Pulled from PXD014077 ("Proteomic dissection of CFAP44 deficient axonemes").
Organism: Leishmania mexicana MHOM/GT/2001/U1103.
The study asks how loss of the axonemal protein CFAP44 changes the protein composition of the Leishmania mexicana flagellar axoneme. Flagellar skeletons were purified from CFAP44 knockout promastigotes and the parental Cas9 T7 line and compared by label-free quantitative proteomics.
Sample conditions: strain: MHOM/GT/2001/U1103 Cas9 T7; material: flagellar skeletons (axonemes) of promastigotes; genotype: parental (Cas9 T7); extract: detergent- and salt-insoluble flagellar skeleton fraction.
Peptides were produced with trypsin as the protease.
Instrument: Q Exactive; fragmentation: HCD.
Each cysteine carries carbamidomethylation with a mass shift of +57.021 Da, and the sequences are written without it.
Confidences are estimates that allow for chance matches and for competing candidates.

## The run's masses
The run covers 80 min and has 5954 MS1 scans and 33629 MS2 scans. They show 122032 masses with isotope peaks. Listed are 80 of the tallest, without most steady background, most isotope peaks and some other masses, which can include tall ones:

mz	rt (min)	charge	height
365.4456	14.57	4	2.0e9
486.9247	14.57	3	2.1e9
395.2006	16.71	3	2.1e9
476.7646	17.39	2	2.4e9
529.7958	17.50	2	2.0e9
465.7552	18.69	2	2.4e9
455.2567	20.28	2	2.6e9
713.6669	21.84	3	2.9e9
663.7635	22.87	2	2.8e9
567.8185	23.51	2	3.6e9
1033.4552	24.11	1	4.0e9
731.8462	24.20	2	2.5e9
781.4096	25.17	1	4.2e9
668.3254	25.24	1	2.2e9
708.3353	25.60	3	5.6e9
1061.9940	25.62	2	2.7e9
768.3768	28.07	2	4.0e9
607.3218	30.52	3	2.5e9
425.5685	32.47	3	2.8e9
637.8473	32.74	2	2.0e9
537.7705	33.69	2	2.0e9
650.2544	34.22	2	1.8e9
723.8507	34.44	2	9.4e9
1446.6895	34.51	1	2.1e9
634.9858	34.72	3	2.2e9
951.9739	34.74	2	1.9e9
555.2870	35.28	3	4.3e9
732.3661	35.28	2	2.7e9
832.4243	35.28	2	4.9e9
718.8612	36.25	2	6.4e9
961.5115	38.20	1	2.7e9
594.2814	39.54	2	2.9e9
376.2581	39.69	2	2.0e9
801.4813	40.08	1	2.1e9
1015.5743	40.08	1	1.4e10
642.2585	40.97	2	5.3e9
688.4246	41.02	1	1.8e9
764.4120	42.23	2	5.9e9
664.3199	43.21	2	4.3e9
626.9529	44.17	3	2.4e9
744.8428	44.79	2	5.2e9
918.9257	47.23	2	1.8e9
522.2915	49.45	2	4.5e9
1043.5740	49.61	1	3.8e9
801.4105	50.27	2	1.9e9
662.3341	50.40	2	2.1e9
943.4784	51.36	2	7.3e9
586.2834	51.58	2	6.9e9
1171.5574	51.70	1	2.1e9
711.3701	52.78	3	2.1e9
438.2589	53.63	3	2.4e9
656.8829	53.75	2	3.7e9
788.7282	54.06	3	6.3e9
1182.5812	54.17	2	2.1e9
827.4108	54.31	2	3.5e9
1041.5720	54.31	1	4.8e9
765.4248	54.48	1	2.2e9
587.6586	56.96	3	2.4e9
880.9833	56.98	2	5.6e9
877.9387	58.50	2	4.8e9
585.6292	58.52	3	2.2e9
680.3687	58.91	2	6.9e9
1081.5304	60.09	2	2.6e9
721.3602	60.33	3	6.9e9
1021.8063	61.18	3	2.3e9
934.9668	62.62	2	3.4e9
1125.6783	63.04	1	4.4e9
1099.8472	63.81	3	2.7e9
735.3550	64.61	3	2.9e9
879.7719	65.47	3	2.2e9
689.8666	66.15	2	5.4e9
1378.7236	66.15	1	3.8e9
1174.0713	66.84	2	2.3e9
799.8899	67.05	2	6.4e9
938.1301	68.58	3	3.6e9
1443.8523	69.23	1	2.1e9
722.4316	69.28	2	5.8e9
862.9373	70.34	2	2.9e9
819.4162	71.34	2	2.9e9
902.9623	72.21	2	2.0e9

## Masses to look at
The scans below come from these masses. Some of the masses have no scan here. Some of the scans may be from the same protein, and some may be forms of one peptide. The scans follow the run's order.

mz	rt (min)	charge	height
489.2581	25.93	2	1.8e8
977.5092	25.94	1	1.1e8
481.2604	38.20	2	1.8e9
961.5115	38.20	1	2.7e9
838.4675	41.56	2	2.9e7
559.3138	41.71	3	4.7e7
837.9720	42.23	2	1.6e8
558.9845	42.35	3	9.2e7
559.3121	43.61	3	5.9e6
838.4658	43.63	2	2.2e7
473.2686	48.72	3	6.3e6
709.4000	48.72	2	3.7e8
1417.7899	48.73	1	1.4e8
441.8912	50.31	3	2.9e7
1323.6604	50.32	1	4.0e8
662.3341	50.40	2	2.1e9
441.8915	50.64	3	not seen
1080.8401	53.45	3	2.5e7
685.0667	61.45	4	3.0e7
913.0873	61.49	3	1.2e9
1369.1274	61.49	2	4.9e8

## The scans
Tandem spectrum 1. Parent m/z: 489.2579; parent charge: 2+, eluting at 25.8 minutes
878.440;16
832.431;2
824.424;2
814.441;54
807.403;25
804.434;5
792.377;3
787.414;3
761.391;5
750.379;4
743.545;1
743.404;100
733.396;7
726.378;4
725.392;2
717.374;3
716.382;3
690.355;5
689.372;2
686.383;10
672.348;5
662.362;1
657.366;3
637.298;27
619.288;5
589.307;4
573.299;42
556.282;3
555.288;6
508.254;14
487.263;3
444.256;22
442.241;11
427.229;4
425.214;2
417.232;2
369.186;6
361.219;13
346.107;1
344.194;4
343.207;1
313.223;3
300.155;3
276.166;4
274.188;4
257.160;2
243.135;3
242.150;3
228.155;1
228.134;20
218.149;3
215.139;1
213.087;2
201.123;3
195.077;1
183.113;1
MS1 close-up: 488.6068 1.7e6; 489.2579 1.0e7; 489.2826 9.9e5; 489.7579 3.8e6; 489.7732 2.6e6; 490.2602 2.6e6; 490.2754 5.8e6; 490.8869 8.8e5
Likeliest peptide: VAGLEM(ox)SVR
P(correct): 99%
Source protein: Paraflagellar rod protein 2C (LMXM_16_1430, E9AQV6)
Peak annotations: 274.188 = y2, 361.219 = y3, 508.254 = y4, 637.298 = y5, 750.379 = y6, 807.403 = y7, 878.440 = y8, 228.134 = b3, 257.160 = y2-NH3, 343.207 = y3-H2O, 344.194 = y3-NH3, 444.256 = y4-CH4SO, 573.299 = y5-CH4SO, 619.288 = y5-H2O, 686.383 = y6-CH4SO, 743.404 = y7-CH4SO, 814.441 = y8-CH4SO, 242.150 = internal AGL, 300.155 = internal GLE
Probably mixed in: RLGDFTAAK, charge 2, m/z 489.77; its peaks: 218.149 = y2, 442.241 = b4, 589.307 = b5, 690.355 = b6, 761.391 = b7, 832.431 = b8

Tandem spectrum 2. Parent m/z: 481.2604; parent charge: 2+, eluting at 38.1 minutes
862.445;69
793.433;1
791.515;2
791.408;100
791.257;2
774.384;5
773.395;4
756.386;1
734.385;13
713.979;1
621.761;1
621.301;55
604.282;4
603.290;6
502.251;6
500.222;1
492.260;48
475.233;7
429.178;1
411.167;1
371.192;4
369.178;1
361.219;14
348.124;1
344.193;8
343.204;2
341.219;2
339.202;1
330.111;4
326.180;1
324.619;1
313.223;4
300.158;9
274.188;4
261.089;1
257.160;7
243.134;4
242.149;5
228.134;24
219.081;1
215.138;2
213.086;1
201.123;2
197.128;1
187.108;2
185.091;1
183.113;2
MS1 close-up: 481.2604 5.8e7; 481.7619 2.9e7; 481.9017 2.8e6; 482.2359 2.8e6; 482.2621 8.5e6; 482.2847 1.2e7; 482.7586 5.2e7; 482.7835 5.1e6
Against scan 1, the neutral mass is about 16.00 Da lighter. Recurring here: scan 1's b3, y2 and y3. Moved by the same mass: scan 1's y4 to 492.260, y5 to 621.301, y6 to 734.385, y7 to 791.408, y8 to 862.445.
Likeliest peptide: VAGLEMSVR
P(correct): 99%
Source protein: Paraflagellar rod protein 2C (LMXM_16_1430, E9AQV6)
Peak annotations: 274.188 = y2, 361.219 = y3, 492.260 = y4, 621.301 = y5, 734.385 = y6, 791.408 = y7, 862.445 = y8, 228.134 = b3, 341.219 = b4, 257.160 = y2-NH3, 344.193 = y3-NH3, 475.233 = y4-NH3, 603.290 = y5-H2O, 773.395 = y7-H2O, 774.384 = y7-NH3, 313.223 = a4, 187.108 = internal SV, 215.138 = internal LE-CO, 219.081 = internal MS, 242.149 = internal AGL, 243.134 = internal LE, 261.089 = internal EM, 300.158 = internal GLE, 330.111 = internal EMS-H2O, 348.124 = internal EMS, 371.192 = internal AGLE

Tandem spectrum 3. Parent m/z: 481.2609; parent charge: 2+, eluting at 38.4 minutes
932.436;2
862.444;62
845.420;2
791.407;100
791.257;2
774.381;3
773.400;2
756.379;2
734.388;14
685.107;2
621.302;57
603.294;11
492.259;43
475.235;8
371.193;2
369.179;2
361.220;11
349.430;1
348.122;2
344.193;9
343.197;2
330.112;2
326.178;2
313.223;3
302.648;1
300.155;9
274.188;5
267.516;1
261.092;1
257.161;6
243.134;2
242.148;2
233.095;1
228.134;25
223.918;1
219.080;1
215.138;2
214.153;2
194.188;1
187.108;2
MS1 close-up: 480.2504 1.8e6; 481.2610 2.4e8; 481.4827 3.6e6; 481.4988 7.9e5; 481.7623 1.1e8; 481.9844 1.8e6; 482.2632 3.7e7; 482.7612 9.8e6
Same precursor as scan 2 and at about the same time. Recurring here: that scan's b3, y2, y3, y4, y5, y6, y7 and y8.
Likeliest peptide: VAGLEMSVR
P(correct): 99%
Source protein: Paraflagellar rod protein 2C (LMXM_16_1430, E9AQV6)
Peak annotations: 274.188 = y2, 361.220 = y3, 492.259 = y4, 621.302 = y5, 734.388 = y6, 791.407 = y7, 862.444 = y8, 228.134 = b3, 257.161 = y2-NH3, 344.193 = y3-NH3, 475.235 = y4-NH3, 603.294 = y5-H2O, 773.400 = y7-H2O, 774.381 = y7-NH3, 845.420 = y8-NH3, 187.108 = internal SV, 215.138 = internal LE-CO, 219.080 = internal MS, 233.095 = internal EM-CO, 242.148 = internal AGL, 243.134 = internal LE, 261.092 = internal EM, 300.155 = internal GLE, 330.112 = internal EMS-H2O, 348.122 = internal EMS, 371.193 = internal AGLE

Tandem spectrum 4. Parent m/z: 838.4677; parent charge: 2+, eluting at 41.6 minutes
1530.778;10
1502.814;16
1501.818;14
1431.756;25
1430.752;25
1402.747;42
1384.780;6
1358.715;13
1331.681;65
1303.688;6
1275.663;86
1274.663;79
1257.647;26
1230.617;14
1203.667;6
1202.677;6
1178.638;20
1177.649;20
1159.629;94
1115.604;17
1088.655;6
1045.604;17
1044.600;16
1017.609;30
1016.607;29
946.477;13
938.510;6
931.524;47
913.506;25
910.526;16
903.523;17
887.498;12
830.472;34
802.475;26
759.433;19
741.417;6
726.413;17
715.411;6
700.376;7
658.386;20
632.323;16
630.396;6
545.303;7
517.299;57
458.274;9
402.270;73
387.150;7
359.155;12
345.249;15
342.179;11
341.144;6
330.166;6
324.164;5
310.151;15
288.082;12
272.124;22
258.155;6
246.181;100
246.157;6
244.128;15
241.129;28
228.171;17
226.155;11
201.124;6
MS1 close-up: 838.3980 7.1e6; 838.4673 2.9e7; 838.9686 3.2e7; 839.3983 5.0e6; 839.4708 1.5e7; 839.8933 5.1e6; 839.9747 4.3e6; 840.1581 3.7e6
Likeliest peptide: TRTVSLTATIDN(deam)GVVK
P(correct): 99%
Source protein: Paraflagellar rod protein 2C (LMXM_16_1430, E9AQV6)
Peak annotations: 246.181 = y2, 345.249 = y3, 402.270 = y4, 517.299 = y5, 632.323 = y6, 258.155 = b2, 458.274 = b4, 545.303 = b5, 658.386 = b6, 759.433 = b7, 830.472 = b8, 931.524 = b9, 1044.600 = b10, 1159.629 = b11, 1274.663 = b12, 1331.681 = b13, 1430.752 = b14, 228.171 = y2-H2O, 241.129 = b2-NH3, 342.179 = b3-NH3, 741.417 = b7-H2O, 913.506 = b9-H2O, 1257.647 = b12-NH3, 630.396 = a6, 802.475 = a8, 903.523 = a9, 1016.607 = a10, 1303.688 = a13, 1402.747 = a14, 201.124 = internal TV, 272.124 = internal N(deam)GV, 288.082 = internal DN(deam)G, 330.166 = internal TID, 387.150 = internal DN(deam)GV, 1017.609 = a10 13C, 1045.604 = b10 13C, 1275.663 = b12 13C, 1431.756 = b14 13C

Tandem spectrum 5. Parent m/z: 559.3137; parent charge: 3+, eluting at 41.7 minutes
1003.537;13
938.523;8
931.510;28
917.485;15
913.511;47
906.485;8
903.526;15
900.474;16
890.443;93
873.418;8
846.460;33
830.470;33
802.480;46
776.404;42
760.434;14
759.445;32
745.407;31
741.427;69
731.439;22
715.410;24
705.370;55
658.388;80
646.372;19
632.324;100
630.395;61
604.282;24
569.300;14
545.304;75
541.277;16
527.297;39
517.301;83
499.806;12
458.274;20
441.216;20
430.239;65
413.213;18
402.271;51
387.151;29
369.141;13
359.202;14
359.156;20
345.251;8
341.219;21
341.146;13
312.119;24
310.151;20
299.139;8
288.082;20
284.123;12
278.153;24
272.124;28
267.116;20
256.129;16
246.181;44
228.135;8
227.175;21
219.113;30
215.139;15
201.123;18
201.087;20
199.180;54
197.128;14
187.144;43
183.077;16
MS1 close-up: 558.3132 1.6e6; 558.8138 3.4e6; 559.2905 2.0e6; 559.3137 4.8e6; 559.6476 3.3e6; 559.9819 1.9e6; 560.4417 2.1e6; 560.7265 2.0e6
Same neutral mass as scan 4, in a different charge state and at about the same time. Recurring here: that scan's b7, b8, b9, y2, y3, y4, y5 and y6.
Likeliest peptide: TRTVSLTATIDN(deam)GVVK
P(correct): 99%
Source protein: Paraflagellar rod protein 2C (LMXM_16_1430, E9AQV6)
Peak annotations: 246.181 = y2, 345.251 = y3, 402.271 = y4, 517.301 = y5, 632.324 = y6, 745.407 = y7, 846.460 = y8, 917.485 = y9, 359.202 = b3, 458.274 = b4, 545.304 = b5, 658.388 = b6, 759.445 = b7, 830.470 = b8, 931.510 = b9, 900.474 = y9-NH3, 527.297 = b5-H2O, 741.427 = b7-H2O, 913.511 = b9-H2O, 630.395 = a6, 731.439 = a7, 802.480 = a8, 903.526 = a9, 187.144 = internal LT-CO, 197.128 = internal LT-H2O, 201.123 = internal TV, 215.139 = internal LT, 272.124 = internal N(deam)GV, 288.082 = internal DN(deam)G, 387.151 = internal DN(deam)GV

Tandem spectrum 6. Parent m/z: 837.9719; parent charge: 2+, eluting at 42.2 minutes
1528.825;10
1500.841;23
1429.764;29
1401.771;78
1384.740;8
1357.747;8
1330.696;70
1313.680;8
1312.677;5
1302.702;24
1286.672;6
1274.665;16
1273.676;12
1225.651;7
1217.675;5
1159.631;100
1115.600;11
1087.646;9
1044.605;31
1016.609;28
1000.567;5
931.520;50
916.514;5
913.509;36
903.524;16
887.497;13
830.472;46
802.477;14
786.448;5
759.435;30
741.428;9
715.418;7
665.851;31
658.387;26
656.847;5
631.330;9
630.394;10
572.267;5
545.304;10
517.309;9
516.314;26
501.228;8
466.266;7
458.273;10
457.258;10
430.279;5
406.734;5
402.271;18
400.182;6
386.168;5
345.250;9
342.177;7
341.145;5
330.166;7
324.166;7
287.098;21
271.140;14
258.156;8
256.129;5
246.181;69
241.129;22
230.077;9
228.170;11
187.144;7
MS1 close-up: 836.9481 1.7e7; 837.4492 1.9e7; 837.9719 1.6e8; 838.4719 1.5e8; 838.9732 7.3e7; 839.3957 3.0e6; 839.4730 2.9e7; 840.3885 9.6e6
Against scan 5, this peptide measures about 0.99 Da lighter. Shared peaks include that scan's b5, b6, b7, b8, b9, y2, y3 and y4. Shifted by that mass: that scan's y5 to 516.314, y9 to 916.514.
Likeliest peptide: TRTVSLTATIDNGVVK
P(correct): 99%
Source protein: Paraflagellar rod protein 2C (LMXM_16_1430, E9AQV6)
Peak annotations: 246.181 = y2, 345.250 = y3, 402.271 = y4, 516.314 = y5, 916.514 = y9, 1217.675 = y12, 258.156 = b2, 458.273 = b4, 545.304 = b5, 658.387 = b6, 759.435 = b7, 830.472 = b8, 931.520 = b9, 466.266 = b9++, 1044.605 = b10, 1159.631 = b11, 1273.676 = b12, 1330.696 = b13, 665.851 = b13++, 1429.764 = b14, 1528.825 = b15, 228.170 = y2-H2O, 241.129 = b2-NH3, 342.177 = b3-NH3, 741.428 = b7-H2O, 406.734 = b8-H2O++, 913.509 = b9-H2O, 457.258 = b9-H2O++, 1312.677 = b13-H2O, 1313.680 = b13-NH3, 656.847 = b13-H2O++, 430.279 = a4, 517.309 = a5, 630.394 = a6, 802.477 = a8, 903.524 = a9, 1016.609 = a10, 1302.702 = a13, 1401.771 = a14, 1500.841 = a15, 230.077 = internal DN, 271.140 = internal NGV, 287.098 = internal DNG, 330.166 = internal TID, 386.168 = internal DNGV, 400.182 = internal IDNG

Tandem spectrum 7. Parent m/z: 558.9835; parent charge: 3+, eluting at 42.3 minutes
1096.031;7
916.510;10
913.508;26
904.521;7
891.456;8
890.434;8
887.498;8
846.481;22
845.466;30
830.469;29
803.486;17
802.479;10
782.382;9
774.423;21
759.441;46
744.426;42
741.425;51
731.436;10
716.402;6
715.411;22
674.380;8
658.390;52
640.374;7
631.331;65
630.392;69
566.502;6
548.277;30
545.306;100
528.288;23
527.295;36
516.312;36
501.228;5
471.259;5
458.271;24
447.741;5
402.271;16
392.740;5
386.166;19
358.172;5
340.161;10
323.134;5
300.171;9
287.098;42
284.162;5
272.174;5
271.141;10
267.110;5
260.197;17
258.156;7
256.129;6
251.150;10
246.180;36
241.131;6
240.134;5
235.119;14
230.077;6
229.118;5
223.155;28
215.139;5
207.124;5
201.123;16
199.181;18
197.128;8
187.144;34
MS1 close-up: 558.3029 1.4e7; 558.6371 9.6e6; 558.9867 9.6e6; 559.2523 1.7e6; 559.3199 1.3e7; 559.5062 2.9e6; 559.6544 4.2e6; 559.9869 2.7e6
The same neutral mass as scan 6, at another charge and at about the same time. The peaks in common include that scan's b5, b6, b7, b8, y2, y4, y5 and y9.
Likeliest peptide: TRTVSLTATIDNGVVK
P(correct): 99%
Source protein: Paraflagellar rod protein 2C (LMXM_16_1430, E9AQV6)
Peak annotations: 246.180 = y2, 402.271 = y4, 516.312 = y5, 631.331 = y6, 744.426 = y7, 845.466 = y8, 916.510 = y9, 258.156 = b2, 458.271 = b4, 545.306 = b5, 658.390 = b6, 759.441 = b7, 830.469 = b8, 241.131 = b2-NH3, 527.295 = b5-H2O, 528.288 = b5-NH3, 640.374 = b6-H2O, 741.425 = b7-H2O, 913.508 = b9-H2O, 630.392 = a6, 731.436 = a7, 802.479 = a8, 187.144 = internal LT-CO, 197.128 = internal LT-H2O, 201.123 = internal TV, 215.139 = internal LT, 229.118 = internal ID, 230.077 = internal DN, 271.141 = internal NGV, 287.098 = internal DNG, 386.166 = internal DNGV

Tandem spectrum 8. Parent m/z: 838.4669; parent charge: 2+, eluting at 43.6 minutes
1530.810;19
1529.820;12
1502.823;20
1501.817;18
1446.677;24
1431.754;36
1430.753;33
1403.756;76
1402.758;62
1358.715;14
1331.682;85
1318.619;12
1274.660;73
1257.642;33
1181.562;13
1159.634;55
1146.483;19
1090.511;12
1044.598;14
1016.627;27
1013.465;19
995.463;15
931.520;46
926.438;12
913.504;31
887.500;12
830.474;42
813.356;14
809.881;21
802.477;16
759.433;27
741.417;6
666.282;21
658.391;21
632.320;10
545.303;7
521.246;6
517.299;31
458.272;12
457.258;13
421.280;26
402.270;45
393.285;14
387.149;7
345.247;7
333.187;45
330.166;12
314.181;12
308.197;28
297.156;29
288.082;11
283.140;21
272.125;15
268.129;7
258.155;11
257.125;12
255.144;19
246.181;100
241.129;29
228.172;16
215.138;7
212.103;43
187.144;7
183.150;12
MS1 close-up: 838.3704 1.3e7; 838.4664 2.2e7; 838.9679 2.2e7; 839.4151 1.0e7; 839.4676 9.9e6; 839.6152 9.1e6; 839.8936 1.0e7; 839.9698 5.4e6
Same neutral mass as scan 5, at another charge, but 2 min later. The peaks in common include that scan's b7, b8, b9, y2, y3, y4, y5 and y6.
Likeliest peptide: TRTVSLTATIDN(deam)GVVK
P(correct): 99%
Source protein: Paraflagellar rod protein 2C (LMXM_16_1430, E9AQV6)
Peak annotations: 246.181 = y2, 345.247 = y3, 402.270 = y4, 517.299 = y5, 632.320 = y6, 258.155 = b2, 458.272 = b4, 545.303 = b5, 658.391 = b6, 759.433 = b7, 830.474 = b8, 931.520 = b9, 1044.598 = b10, 1159.634 = b11, 1274.660 = b12, 1331.682 = b13, 1430.753 = b14, 1529.820 = b15, 228.172 = y2-H2O, 241.129 = b2-NH3, 741.417 = b7-H2O, 913.504 = b9-H2O, 457.258 = b9-H2O++, 1257.642 = b12-NH3, 802.477 = a8, 1402.758 = a14, 1501.817 = a15, 187.144 = internal LT-CO, 215.138 = internal LT, 272.125 = internal N(deam)GV, 288.082 = internal DN(deam)G, 330.166 = internal TID, 387.149 = internal DN(deam)GV, 1403.756 = a14 13C, 1431.754 = b14 13C, 1502.823 = a15 13C

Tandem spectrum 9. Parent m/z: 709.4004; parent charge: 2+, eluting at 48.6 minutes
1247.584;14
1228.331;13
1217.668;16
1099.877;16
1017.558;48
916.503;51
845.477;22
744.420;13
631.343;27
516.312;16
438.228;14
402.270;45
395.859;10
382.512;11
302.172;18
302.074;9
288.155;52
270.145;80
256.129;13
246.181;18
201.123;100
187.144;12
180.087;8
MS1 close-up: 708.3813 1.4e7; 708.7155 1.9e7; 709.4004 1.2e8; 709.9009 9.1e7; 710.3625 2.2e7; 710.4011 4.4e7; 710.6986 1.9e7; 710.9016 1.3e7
Against scan 7, the neutral mass is about 257.14 Da lighter. The peaks in common include scan 7's y2, y4, y5, y6, y7, y8 and y9. Shifted by that mass: that scan's b4 to 201.123 (b2 here), b5 to 288.155 (b3 here).
Likeliest peptide: TVSLTATIDNGVVK
P(correct): 99%
Source protein: Paraflagellar rod protein 2C (LMXM_16_1430, E9AQV6)
Peak annotations: 246.181 = y2, 402.270 = y4, 516.312 = y5, 631.343 = y6, 744.420 = y7, 845.477 = y8, 916.503 = y9, 1017.558 = y10, 1217.668 = y12, 201.123 = b2, 288.155 = b3, 270.145 = b3-H2O, 302.172 = internal SLT

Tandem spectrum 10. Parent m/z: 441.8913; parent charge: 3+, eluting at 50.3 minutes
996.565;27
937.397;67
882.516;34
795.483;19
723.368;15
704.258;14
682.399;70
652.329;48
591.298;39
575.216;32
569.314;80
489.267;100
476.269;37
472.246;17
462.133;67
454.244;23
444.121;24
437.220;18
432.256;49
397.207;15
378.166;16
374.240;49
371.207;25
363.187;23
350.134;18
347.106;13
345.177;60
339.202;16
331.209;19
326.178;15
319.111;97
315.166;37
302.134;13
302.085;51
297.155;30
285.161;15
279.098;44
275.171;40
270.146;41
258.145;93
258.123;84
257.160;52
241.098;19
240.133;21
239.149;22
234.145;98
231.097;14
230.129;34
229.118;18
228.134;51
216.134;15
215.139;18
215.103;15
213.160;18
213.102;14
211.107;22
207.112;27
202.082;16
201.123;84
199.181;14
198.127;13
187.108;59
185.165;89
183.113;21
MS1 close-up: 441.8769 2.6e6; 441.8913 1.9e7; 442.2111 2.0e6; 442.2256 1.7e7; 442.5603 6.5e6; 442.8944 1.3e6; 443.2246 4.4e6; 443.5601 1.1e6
Likeliest peptide: WALTEAYDVQK
P(correct): 99%
Source protein: Paraflagellar rod protein 2C (LMXM_16_1430, E9AQV6)
Peak annotations: 275.171 = y2, 374.240 = y3, 489.267 = y4, 652.329 = y5, 723.368 = y6, 258.123 = b2, 371.207 = b3, 257.160 = y2-H2O, 258.145 = y2-NH3, 454.244 = b4-H2O, 230.129 = a2, 302.134 = internal TEA, 350.134 = internal AYD, 378.166 = internal YDV

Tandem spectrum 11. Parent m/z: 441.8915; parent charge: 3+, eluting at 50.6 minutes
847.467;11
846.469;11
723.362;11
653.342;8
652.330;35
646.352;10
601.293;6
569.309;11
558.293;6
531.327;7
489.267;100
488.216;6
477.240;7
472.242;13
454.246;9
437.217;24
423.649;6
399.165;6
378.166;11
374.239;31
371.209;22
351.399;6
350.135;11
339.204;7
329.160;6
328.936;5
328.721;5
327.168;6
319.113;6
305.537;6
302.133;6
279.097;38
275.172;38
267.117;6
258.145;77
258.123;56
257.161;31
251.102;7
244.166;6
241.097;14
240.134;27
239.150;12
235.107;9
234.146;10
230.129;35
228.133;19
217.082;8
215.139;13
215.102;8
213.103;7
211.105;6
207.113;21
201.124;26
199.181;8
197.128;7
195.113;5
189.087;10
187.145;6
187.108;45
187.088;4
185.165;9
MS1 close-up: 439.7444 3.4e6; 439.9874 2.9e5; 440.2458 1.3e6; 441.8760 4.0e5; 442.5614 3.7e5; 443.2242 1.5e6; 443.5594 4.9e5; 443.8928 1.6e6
Same precursor as scan 10 and at about the same time. Recurring here: scan 10's b2, b3, y2, y3, y4, y5 and y6.
Likeliest peptide: WALTEAYDVQK
P(correct): 99%
Source protein: Paraflagellar rod protein 2C (LMXM_16_1430, E9AQV6)
Peak annotations: 275.172 = y2, 374.239 = y3, 489.267 = y4, 652.330 = y5, 723.362 = y6, 258.123 = b2, 371.209 = b3, 601.293 = b5, 257.161 = y2-H2O, 258.145 = y2-NH3, 472.242 = y4-NH3, 454.246 = b4-H2O, 230.129 = a2, 187.108 = internal DV-CO, 187.145 = internal LT-CO, 197.128 = internal LT-H2O, 207.113 = internal AY-CO, 215.102 = internal DV, 215.139 = internal LT, 228.133 = internal VQ, 235.107 = internal AY, 251.102 = internal YD-CO, 279.097 = internal YD, 302.133 = internal TEA, 350.135 = internal AYD, 378.166 = internal YDV

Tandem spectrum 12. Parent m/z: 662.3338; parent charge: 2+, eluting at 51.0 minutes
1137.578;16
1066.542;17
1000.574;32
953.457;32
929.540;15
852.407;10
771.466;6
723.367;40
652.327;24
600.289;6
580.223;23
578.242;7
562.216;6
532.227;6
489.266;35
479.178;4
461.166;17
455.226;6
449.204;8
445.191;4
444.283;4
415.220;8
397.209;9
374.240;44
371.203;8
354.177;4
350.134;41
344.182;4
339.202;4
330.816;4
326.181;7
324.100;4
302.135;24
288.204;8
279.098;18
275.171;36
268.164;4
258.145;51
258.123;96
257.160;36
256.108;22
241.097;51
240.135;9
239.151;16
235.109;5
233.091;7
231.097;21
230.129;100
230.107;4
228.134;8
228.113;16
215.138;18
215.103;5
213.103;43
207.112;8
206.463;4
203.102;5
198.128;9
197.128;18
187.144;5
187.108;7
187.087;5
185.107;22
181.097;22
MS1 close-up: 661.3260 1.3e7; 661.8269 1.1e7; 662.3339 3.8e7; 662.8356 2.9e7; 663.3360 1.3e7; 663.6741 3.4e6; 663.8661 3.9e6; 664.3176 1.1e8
The same neutral mass as scan 11, in a different charge state and at about the same time. The peaks in common include that scan's b2, y2, y3, y4, y5 and y6.
Likeliest peptide: WALTEAYDVQK
P(correct): 99%
Source protein: Paraflagellar rod protein 2C (LMXM_16_1430, E9AQV6)
Peak annotations: 275.171 = y2, 374.240 = y3, 489.266 = y4, 652.327 = y5, 723.367 = y6, 852.407 = y7, 953.457 = y8, 1066.542 = y9, 1137.578 = y10, 258.123 = b2, 257.160 = y2-H2O, 258.145 = y2-NH3, 230.129 = a2, 187.108 = internal DV-CO, 187.144 = internal LT-CO, 197.128 = internal LT-H2O, 203.102 = internal TE-CO, 207.112 = internal AY-CO, 215.103 = internal DV, 215.138 = internal LT, 228.134 = internal VQ, 231.097 = internal TE, 235.109 = internal AY, 279.098 = internal YD, 302.135 = internal TEA, 344.182 = internal LTE, 350.134 = internal AYD, 415.220 = internal ALTE, 449.204 = internal AYDV, 479.178 = internal EAYD

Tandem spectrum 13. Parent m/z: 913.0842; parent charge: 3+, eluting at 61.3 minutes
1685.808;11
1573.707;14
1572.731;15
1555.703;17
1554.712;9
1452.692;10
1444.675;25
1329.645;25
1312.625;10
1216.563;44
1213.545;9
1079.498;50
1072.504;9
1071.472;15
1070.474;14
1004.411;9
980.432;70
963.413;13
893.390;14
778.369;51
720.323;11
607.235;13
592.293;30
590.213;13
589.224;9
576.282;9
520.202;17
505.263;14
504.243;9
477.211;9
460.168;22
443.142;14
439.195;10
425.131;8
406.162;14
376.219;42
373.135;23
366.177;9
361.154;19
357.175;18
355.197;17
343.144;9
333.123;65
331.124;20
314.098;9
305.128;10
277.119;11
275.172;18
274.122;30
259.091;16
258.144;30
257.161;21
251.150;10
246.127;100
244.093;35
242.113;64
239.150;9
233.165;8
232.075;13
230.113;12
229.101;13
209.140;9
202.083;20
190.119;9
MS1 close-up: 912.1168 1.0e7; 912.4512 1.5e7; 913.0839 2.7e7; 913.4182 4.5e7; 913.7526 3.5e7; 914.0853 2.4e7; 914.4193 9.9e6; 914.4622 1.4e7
Likeliest peptide: TACLSNEEFIQDLHVSDWSETQK
P(correct): 99%
Source protein: Paraflagellar rod protein 2C (LMXM_16_1430, E9AQV6)
Peak annotations: 275.172 = y2, 376.219 = y3, 505.263 = y4, 592.293 = y5, 778.369 = y6, 893.390 = y7, 980.432 = y8, 1079.498 = y9, 1216.563 = y10, 1329.645 = y11, 1444.675 = y12, 1572.731 = y13, 1685.808 = y14, 333.123 = b3, 257.161 = y2-H2O, 258.144 = y2-NH3, 963.413 = y8-NH3, 1312.625 = y11-NH3, 1554.712 = y13-H2O, 1555.703 = y13-NH3, 305.128 = a3, 202.083 = internal SN, 230.113 = internal TQ, 232.075 = internal AC, 244.093 = internal NE, 246.127 = internal CL-CO, 251.150 = internal LH, 259.091 = internal EE, 274.122 = internal CL, 277.119 = internal EF, 331.124 = internal SNE, 343.144 = internal CLS-H2O, 357.175 = internal IQD, 361.154 = internal CLS, 366.177 = internal DLH, 373.135 = internal NEE, 406.162 = internal EEF, 439.195 = internal HVSD, 460.168 = internal SNEE, 504.243 = internal FIQD, 520.202 = internal NEEF

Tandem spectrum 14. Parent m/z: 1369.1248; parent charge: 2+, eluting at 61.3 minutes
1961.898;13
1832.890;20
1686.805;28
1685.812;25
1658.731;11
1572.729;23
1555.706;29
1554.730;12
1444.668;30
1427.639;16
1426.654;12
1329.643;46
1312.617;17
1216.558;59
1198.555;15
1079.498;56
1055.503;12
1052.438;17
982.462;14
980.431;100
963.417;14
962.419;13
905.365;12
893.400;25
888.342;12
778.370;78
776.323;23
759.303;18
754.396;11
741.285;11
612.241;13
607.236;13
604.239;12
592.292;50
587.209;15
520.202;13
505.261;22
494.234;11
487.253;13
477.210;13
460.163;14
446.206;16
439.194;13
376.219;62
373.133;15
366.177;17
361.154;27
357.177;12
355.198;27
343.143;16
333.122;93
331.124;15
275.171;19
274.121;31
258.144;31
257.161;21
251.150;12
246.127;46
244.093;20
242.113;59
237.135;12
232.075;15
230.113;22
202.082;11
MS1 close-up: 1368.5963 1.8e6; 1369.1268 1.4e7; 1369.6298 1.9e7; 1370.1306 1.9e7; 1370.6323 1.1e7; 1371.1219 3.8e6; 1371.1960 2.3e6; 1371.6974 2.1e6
The same neutral mass as scan 13, at another charge and at about the same time. Recurring here: that scan's y7, y8, y9, y10, y11, y12, y13 and y14.
Likeliest peptide: TACLSNEEFIQDLHVSDWSETQK
P(correct): 99%
Source protein: Paraflagellar rod protein 2C (LMXM_16_1430, E9AQV6)
Peak annotations: 275.171 = y2, 376.219 = y3, 505.261 = y4, 592.292 = y5, 778.370 = y6, 893.400 = y7, 980.431 = y8, 1079.498 = y9, 1216.558 = y10, 1329.643 = y11, 1444.668 = y12, 1572.729 = y13, 1685.812 = y14, 1832.890 = y15, 333.122 = b3, 446.206 = b4, 776.323 = b7, 905.365 = b8, 1052.438 = b9, 257.161 = y2-H2O, 258.144 = y2-NH3, 487.253 = y4-H2O, 962.419 = y8-H2O, 1198.555 = y10-H2O, 1312.617 = y11-NH3, 1426.654 = y12-H2O, 1427.639 = y12-NH3, 1554.730 = y13-H2O, 1555.706 = y13-NH3, 759.303 = b7-NH3, 888.342 = b8-NH3, 202.082 = internal SN, 230.113 = internal TQ, 232.075 = internal AC, 237.135 = internal HV, 244.093 = internal NE, 246.127 = internal CL-CO, 251.150 = internal LH, 274.121 = internal CL, 331.124 = internal SNE, 343.143 = internal CLS-H2O, 357.177 = internal IQD, 361.154 = internal CLS, 366.177 = internal DLH, 373.133 = internal NEE, 439.194 = internal HVSD, 494.234 = internal QDLH, 520.202 = internal NEEF, 963.417 = y8-H2O 13C, 1686.805 = y14 13C

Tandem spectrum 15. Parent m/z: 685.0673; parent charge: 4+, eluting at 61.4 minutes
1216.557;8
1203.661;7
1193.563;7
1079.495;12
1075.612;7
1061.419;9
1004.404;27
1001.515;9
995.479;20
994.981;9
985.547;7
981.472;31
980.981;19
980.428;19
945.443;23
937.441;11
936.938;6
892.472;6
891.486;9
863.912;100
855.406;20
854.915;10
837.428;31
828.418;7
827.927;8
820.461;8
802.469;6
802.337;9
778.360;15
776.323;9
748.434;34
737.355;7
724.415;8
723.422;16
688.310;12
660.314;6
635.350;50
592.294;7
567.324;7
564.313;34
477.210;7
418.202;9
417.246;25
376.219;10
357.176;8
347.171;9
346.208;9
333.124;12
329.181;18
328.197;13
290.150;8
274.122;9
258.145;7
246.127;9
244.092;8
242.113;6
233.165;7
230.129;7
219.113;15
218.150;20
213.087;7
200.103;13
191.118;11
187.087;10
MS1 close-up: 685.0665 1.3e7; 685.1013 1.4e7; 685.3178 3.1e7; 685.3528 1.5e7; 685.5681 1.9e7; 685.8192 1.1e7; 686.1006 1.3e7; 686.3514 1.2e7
Same neutral mass as scan 14, in a different charge state and at about the same time. The peaks in common include scan 14's b3, b7, y3, y5, y6, y8, y9 and y10.
Likeliest peptide: TACLSNEEFIQDLHVSDWSETQK
P(correct): 90%
Source protein: Paraflagellar rod protein 2C (LMXM_16_1430, E9AQV6)
Peak annotations: 376.219 = y3, 592.294 = y5, 778.360 = y6, 980.428 = y8, 1079.495 = y9, 1216.557 = y10, 981.472 = y16++, 333.124 = b3, 776.323 = b7, 258.145 = y2-NH3
Probably mixed in: LCREENSDGVVRVPDYVIAFAQAK, charge 4, m/z 684.85; its peaks: 218.150 = y2, 274.122 = b2, 346.208 = y3, 417.246 = y4, 564.313 = y5, 635.350 = y6, 688.310 = b5, 748.434 = y7, 1004.404 = b8

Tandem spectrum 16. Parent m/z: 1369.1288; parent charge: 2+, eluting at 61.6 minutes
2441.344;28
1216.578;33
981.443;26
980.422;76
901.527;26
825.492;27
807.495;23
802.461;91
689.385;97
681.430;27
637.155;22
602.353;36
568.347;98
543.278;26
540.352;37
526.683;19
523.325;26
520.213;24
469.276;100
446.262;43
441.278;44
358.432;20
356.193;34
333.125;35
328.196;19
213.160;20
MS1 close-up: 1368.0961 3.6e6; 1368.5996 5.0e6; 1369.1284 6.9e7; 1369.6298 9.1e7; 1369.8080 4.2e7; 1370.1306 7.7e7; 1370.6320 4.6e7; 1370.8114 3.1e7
The same neutral mass as scan 15, in a different charge state and at about the same time. The peaks in common include scan 15's b3, y8 and y10.
Likeliest peptide: TACLSNEEFIQDLHVSDWSETQK
P(correct): 60%
Lower-ranked matches: none of these - 40%
Source protein: Paraflagellar rod protein 2C (LMXM_16_1430, E9AQV6), if the peptide is right
Peak annotations: 980.422 = y8, 1216.578 = y10, 333.125 = b3

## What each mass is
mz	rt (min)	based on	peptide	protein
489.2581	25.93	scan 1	VAGLEM(ox)SVR	Paraflagellar rod protein 2C (E9AQV6)
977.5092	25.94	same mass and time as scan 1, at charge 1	VAGLEM(ox)SVR	Paraflagellar rod protein 2C (E9AQV6)
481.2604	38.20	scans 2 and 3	VAGLEMSVR	Paraflagellar rod protein 2C (E9AQV6)
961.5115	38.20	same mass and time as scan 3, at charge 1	VAGLEMSVR	Paraflagellar rod protein 2C (E9AQV6)
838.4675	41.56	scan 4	TRTVSLTATIDN(deam)GVVK	Paraflagellar rod protein 2C (E9AQV6)
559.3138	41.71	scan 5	TRTVSLTATIDN(deam)GVVK	Paraflagellar rod protein 2C (E9AQV6)
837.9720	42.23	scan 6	TRTVSLTATIDNGVVK	Paraflagellar rod protein 2C (E9AQV6)
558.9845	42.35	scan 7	TRTVSLTATIDNGVVK	Paraflagellar rod protein 2C (E9AQV6)
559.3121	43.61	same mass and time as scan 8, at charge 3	TRTVSLTATIDN(deam)GVVK	Paraflagellar rod protein 2C (E9AQV6)
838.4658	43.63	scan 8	TRTVSLTATIDN(deam)GVVK	Paraflagellar rod protein 2C (E9AQV6)
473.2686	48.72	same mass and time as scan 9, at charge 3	TVSLTATIDNGVVK	Paraflagellar rod protein 2C (E9AQV6)
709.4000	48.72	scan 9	TVSLTATIDNGVVK	Paraflagellar rod protein 2C (E9AQV6)
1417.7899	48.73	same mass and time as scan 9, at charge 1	TVSLTATIDNGVVK	Paraflagellar rod protein 2C (E9AQV6)
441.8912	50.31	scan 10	WALTEAYDVQK	Paraflagellar rod protein 2C (E9AQV6)
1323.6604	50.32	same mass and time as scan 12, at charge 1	WALTEAYDVQK	Paraflagellar rod protein 2C (E9AQV6)
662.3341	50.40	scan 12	WALTEAYDVQK	Paraflagellar rod protein 2C (E9AQV6)
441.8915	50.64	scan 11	WALTEAYDVQK	Paraflagellar rod protein 2C (E9AQV6)
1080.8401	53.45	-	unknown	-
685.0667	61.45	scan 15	TACLSNEEFIQDLHVSDWSETQK	Paraflagellar rod protein 2C (E9AQV6)
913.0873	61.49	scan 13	TACLSNEEFIQDLHVSDWSETQK	Paraflagellar rod protein 2C (E9AQV6)
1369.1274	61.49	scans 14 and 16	TACLSNEEFIQDLHVSDWSETQK	Paraflagellar rod protein 2C (E9AQV6)

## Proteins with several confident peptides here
- Scans 1, 2, 3, 4, 5, 6, 7, 8, 9, 10, 11, 12, 13, 14 and 15: 5 peptides of Paraflagellar rod protein 2C (LMXM_16_1430, E9AQV6). These scans cover residues 111-133, 156-166, 170-178 and 209-224 of its 668 residues. Scan 16 may belong here too.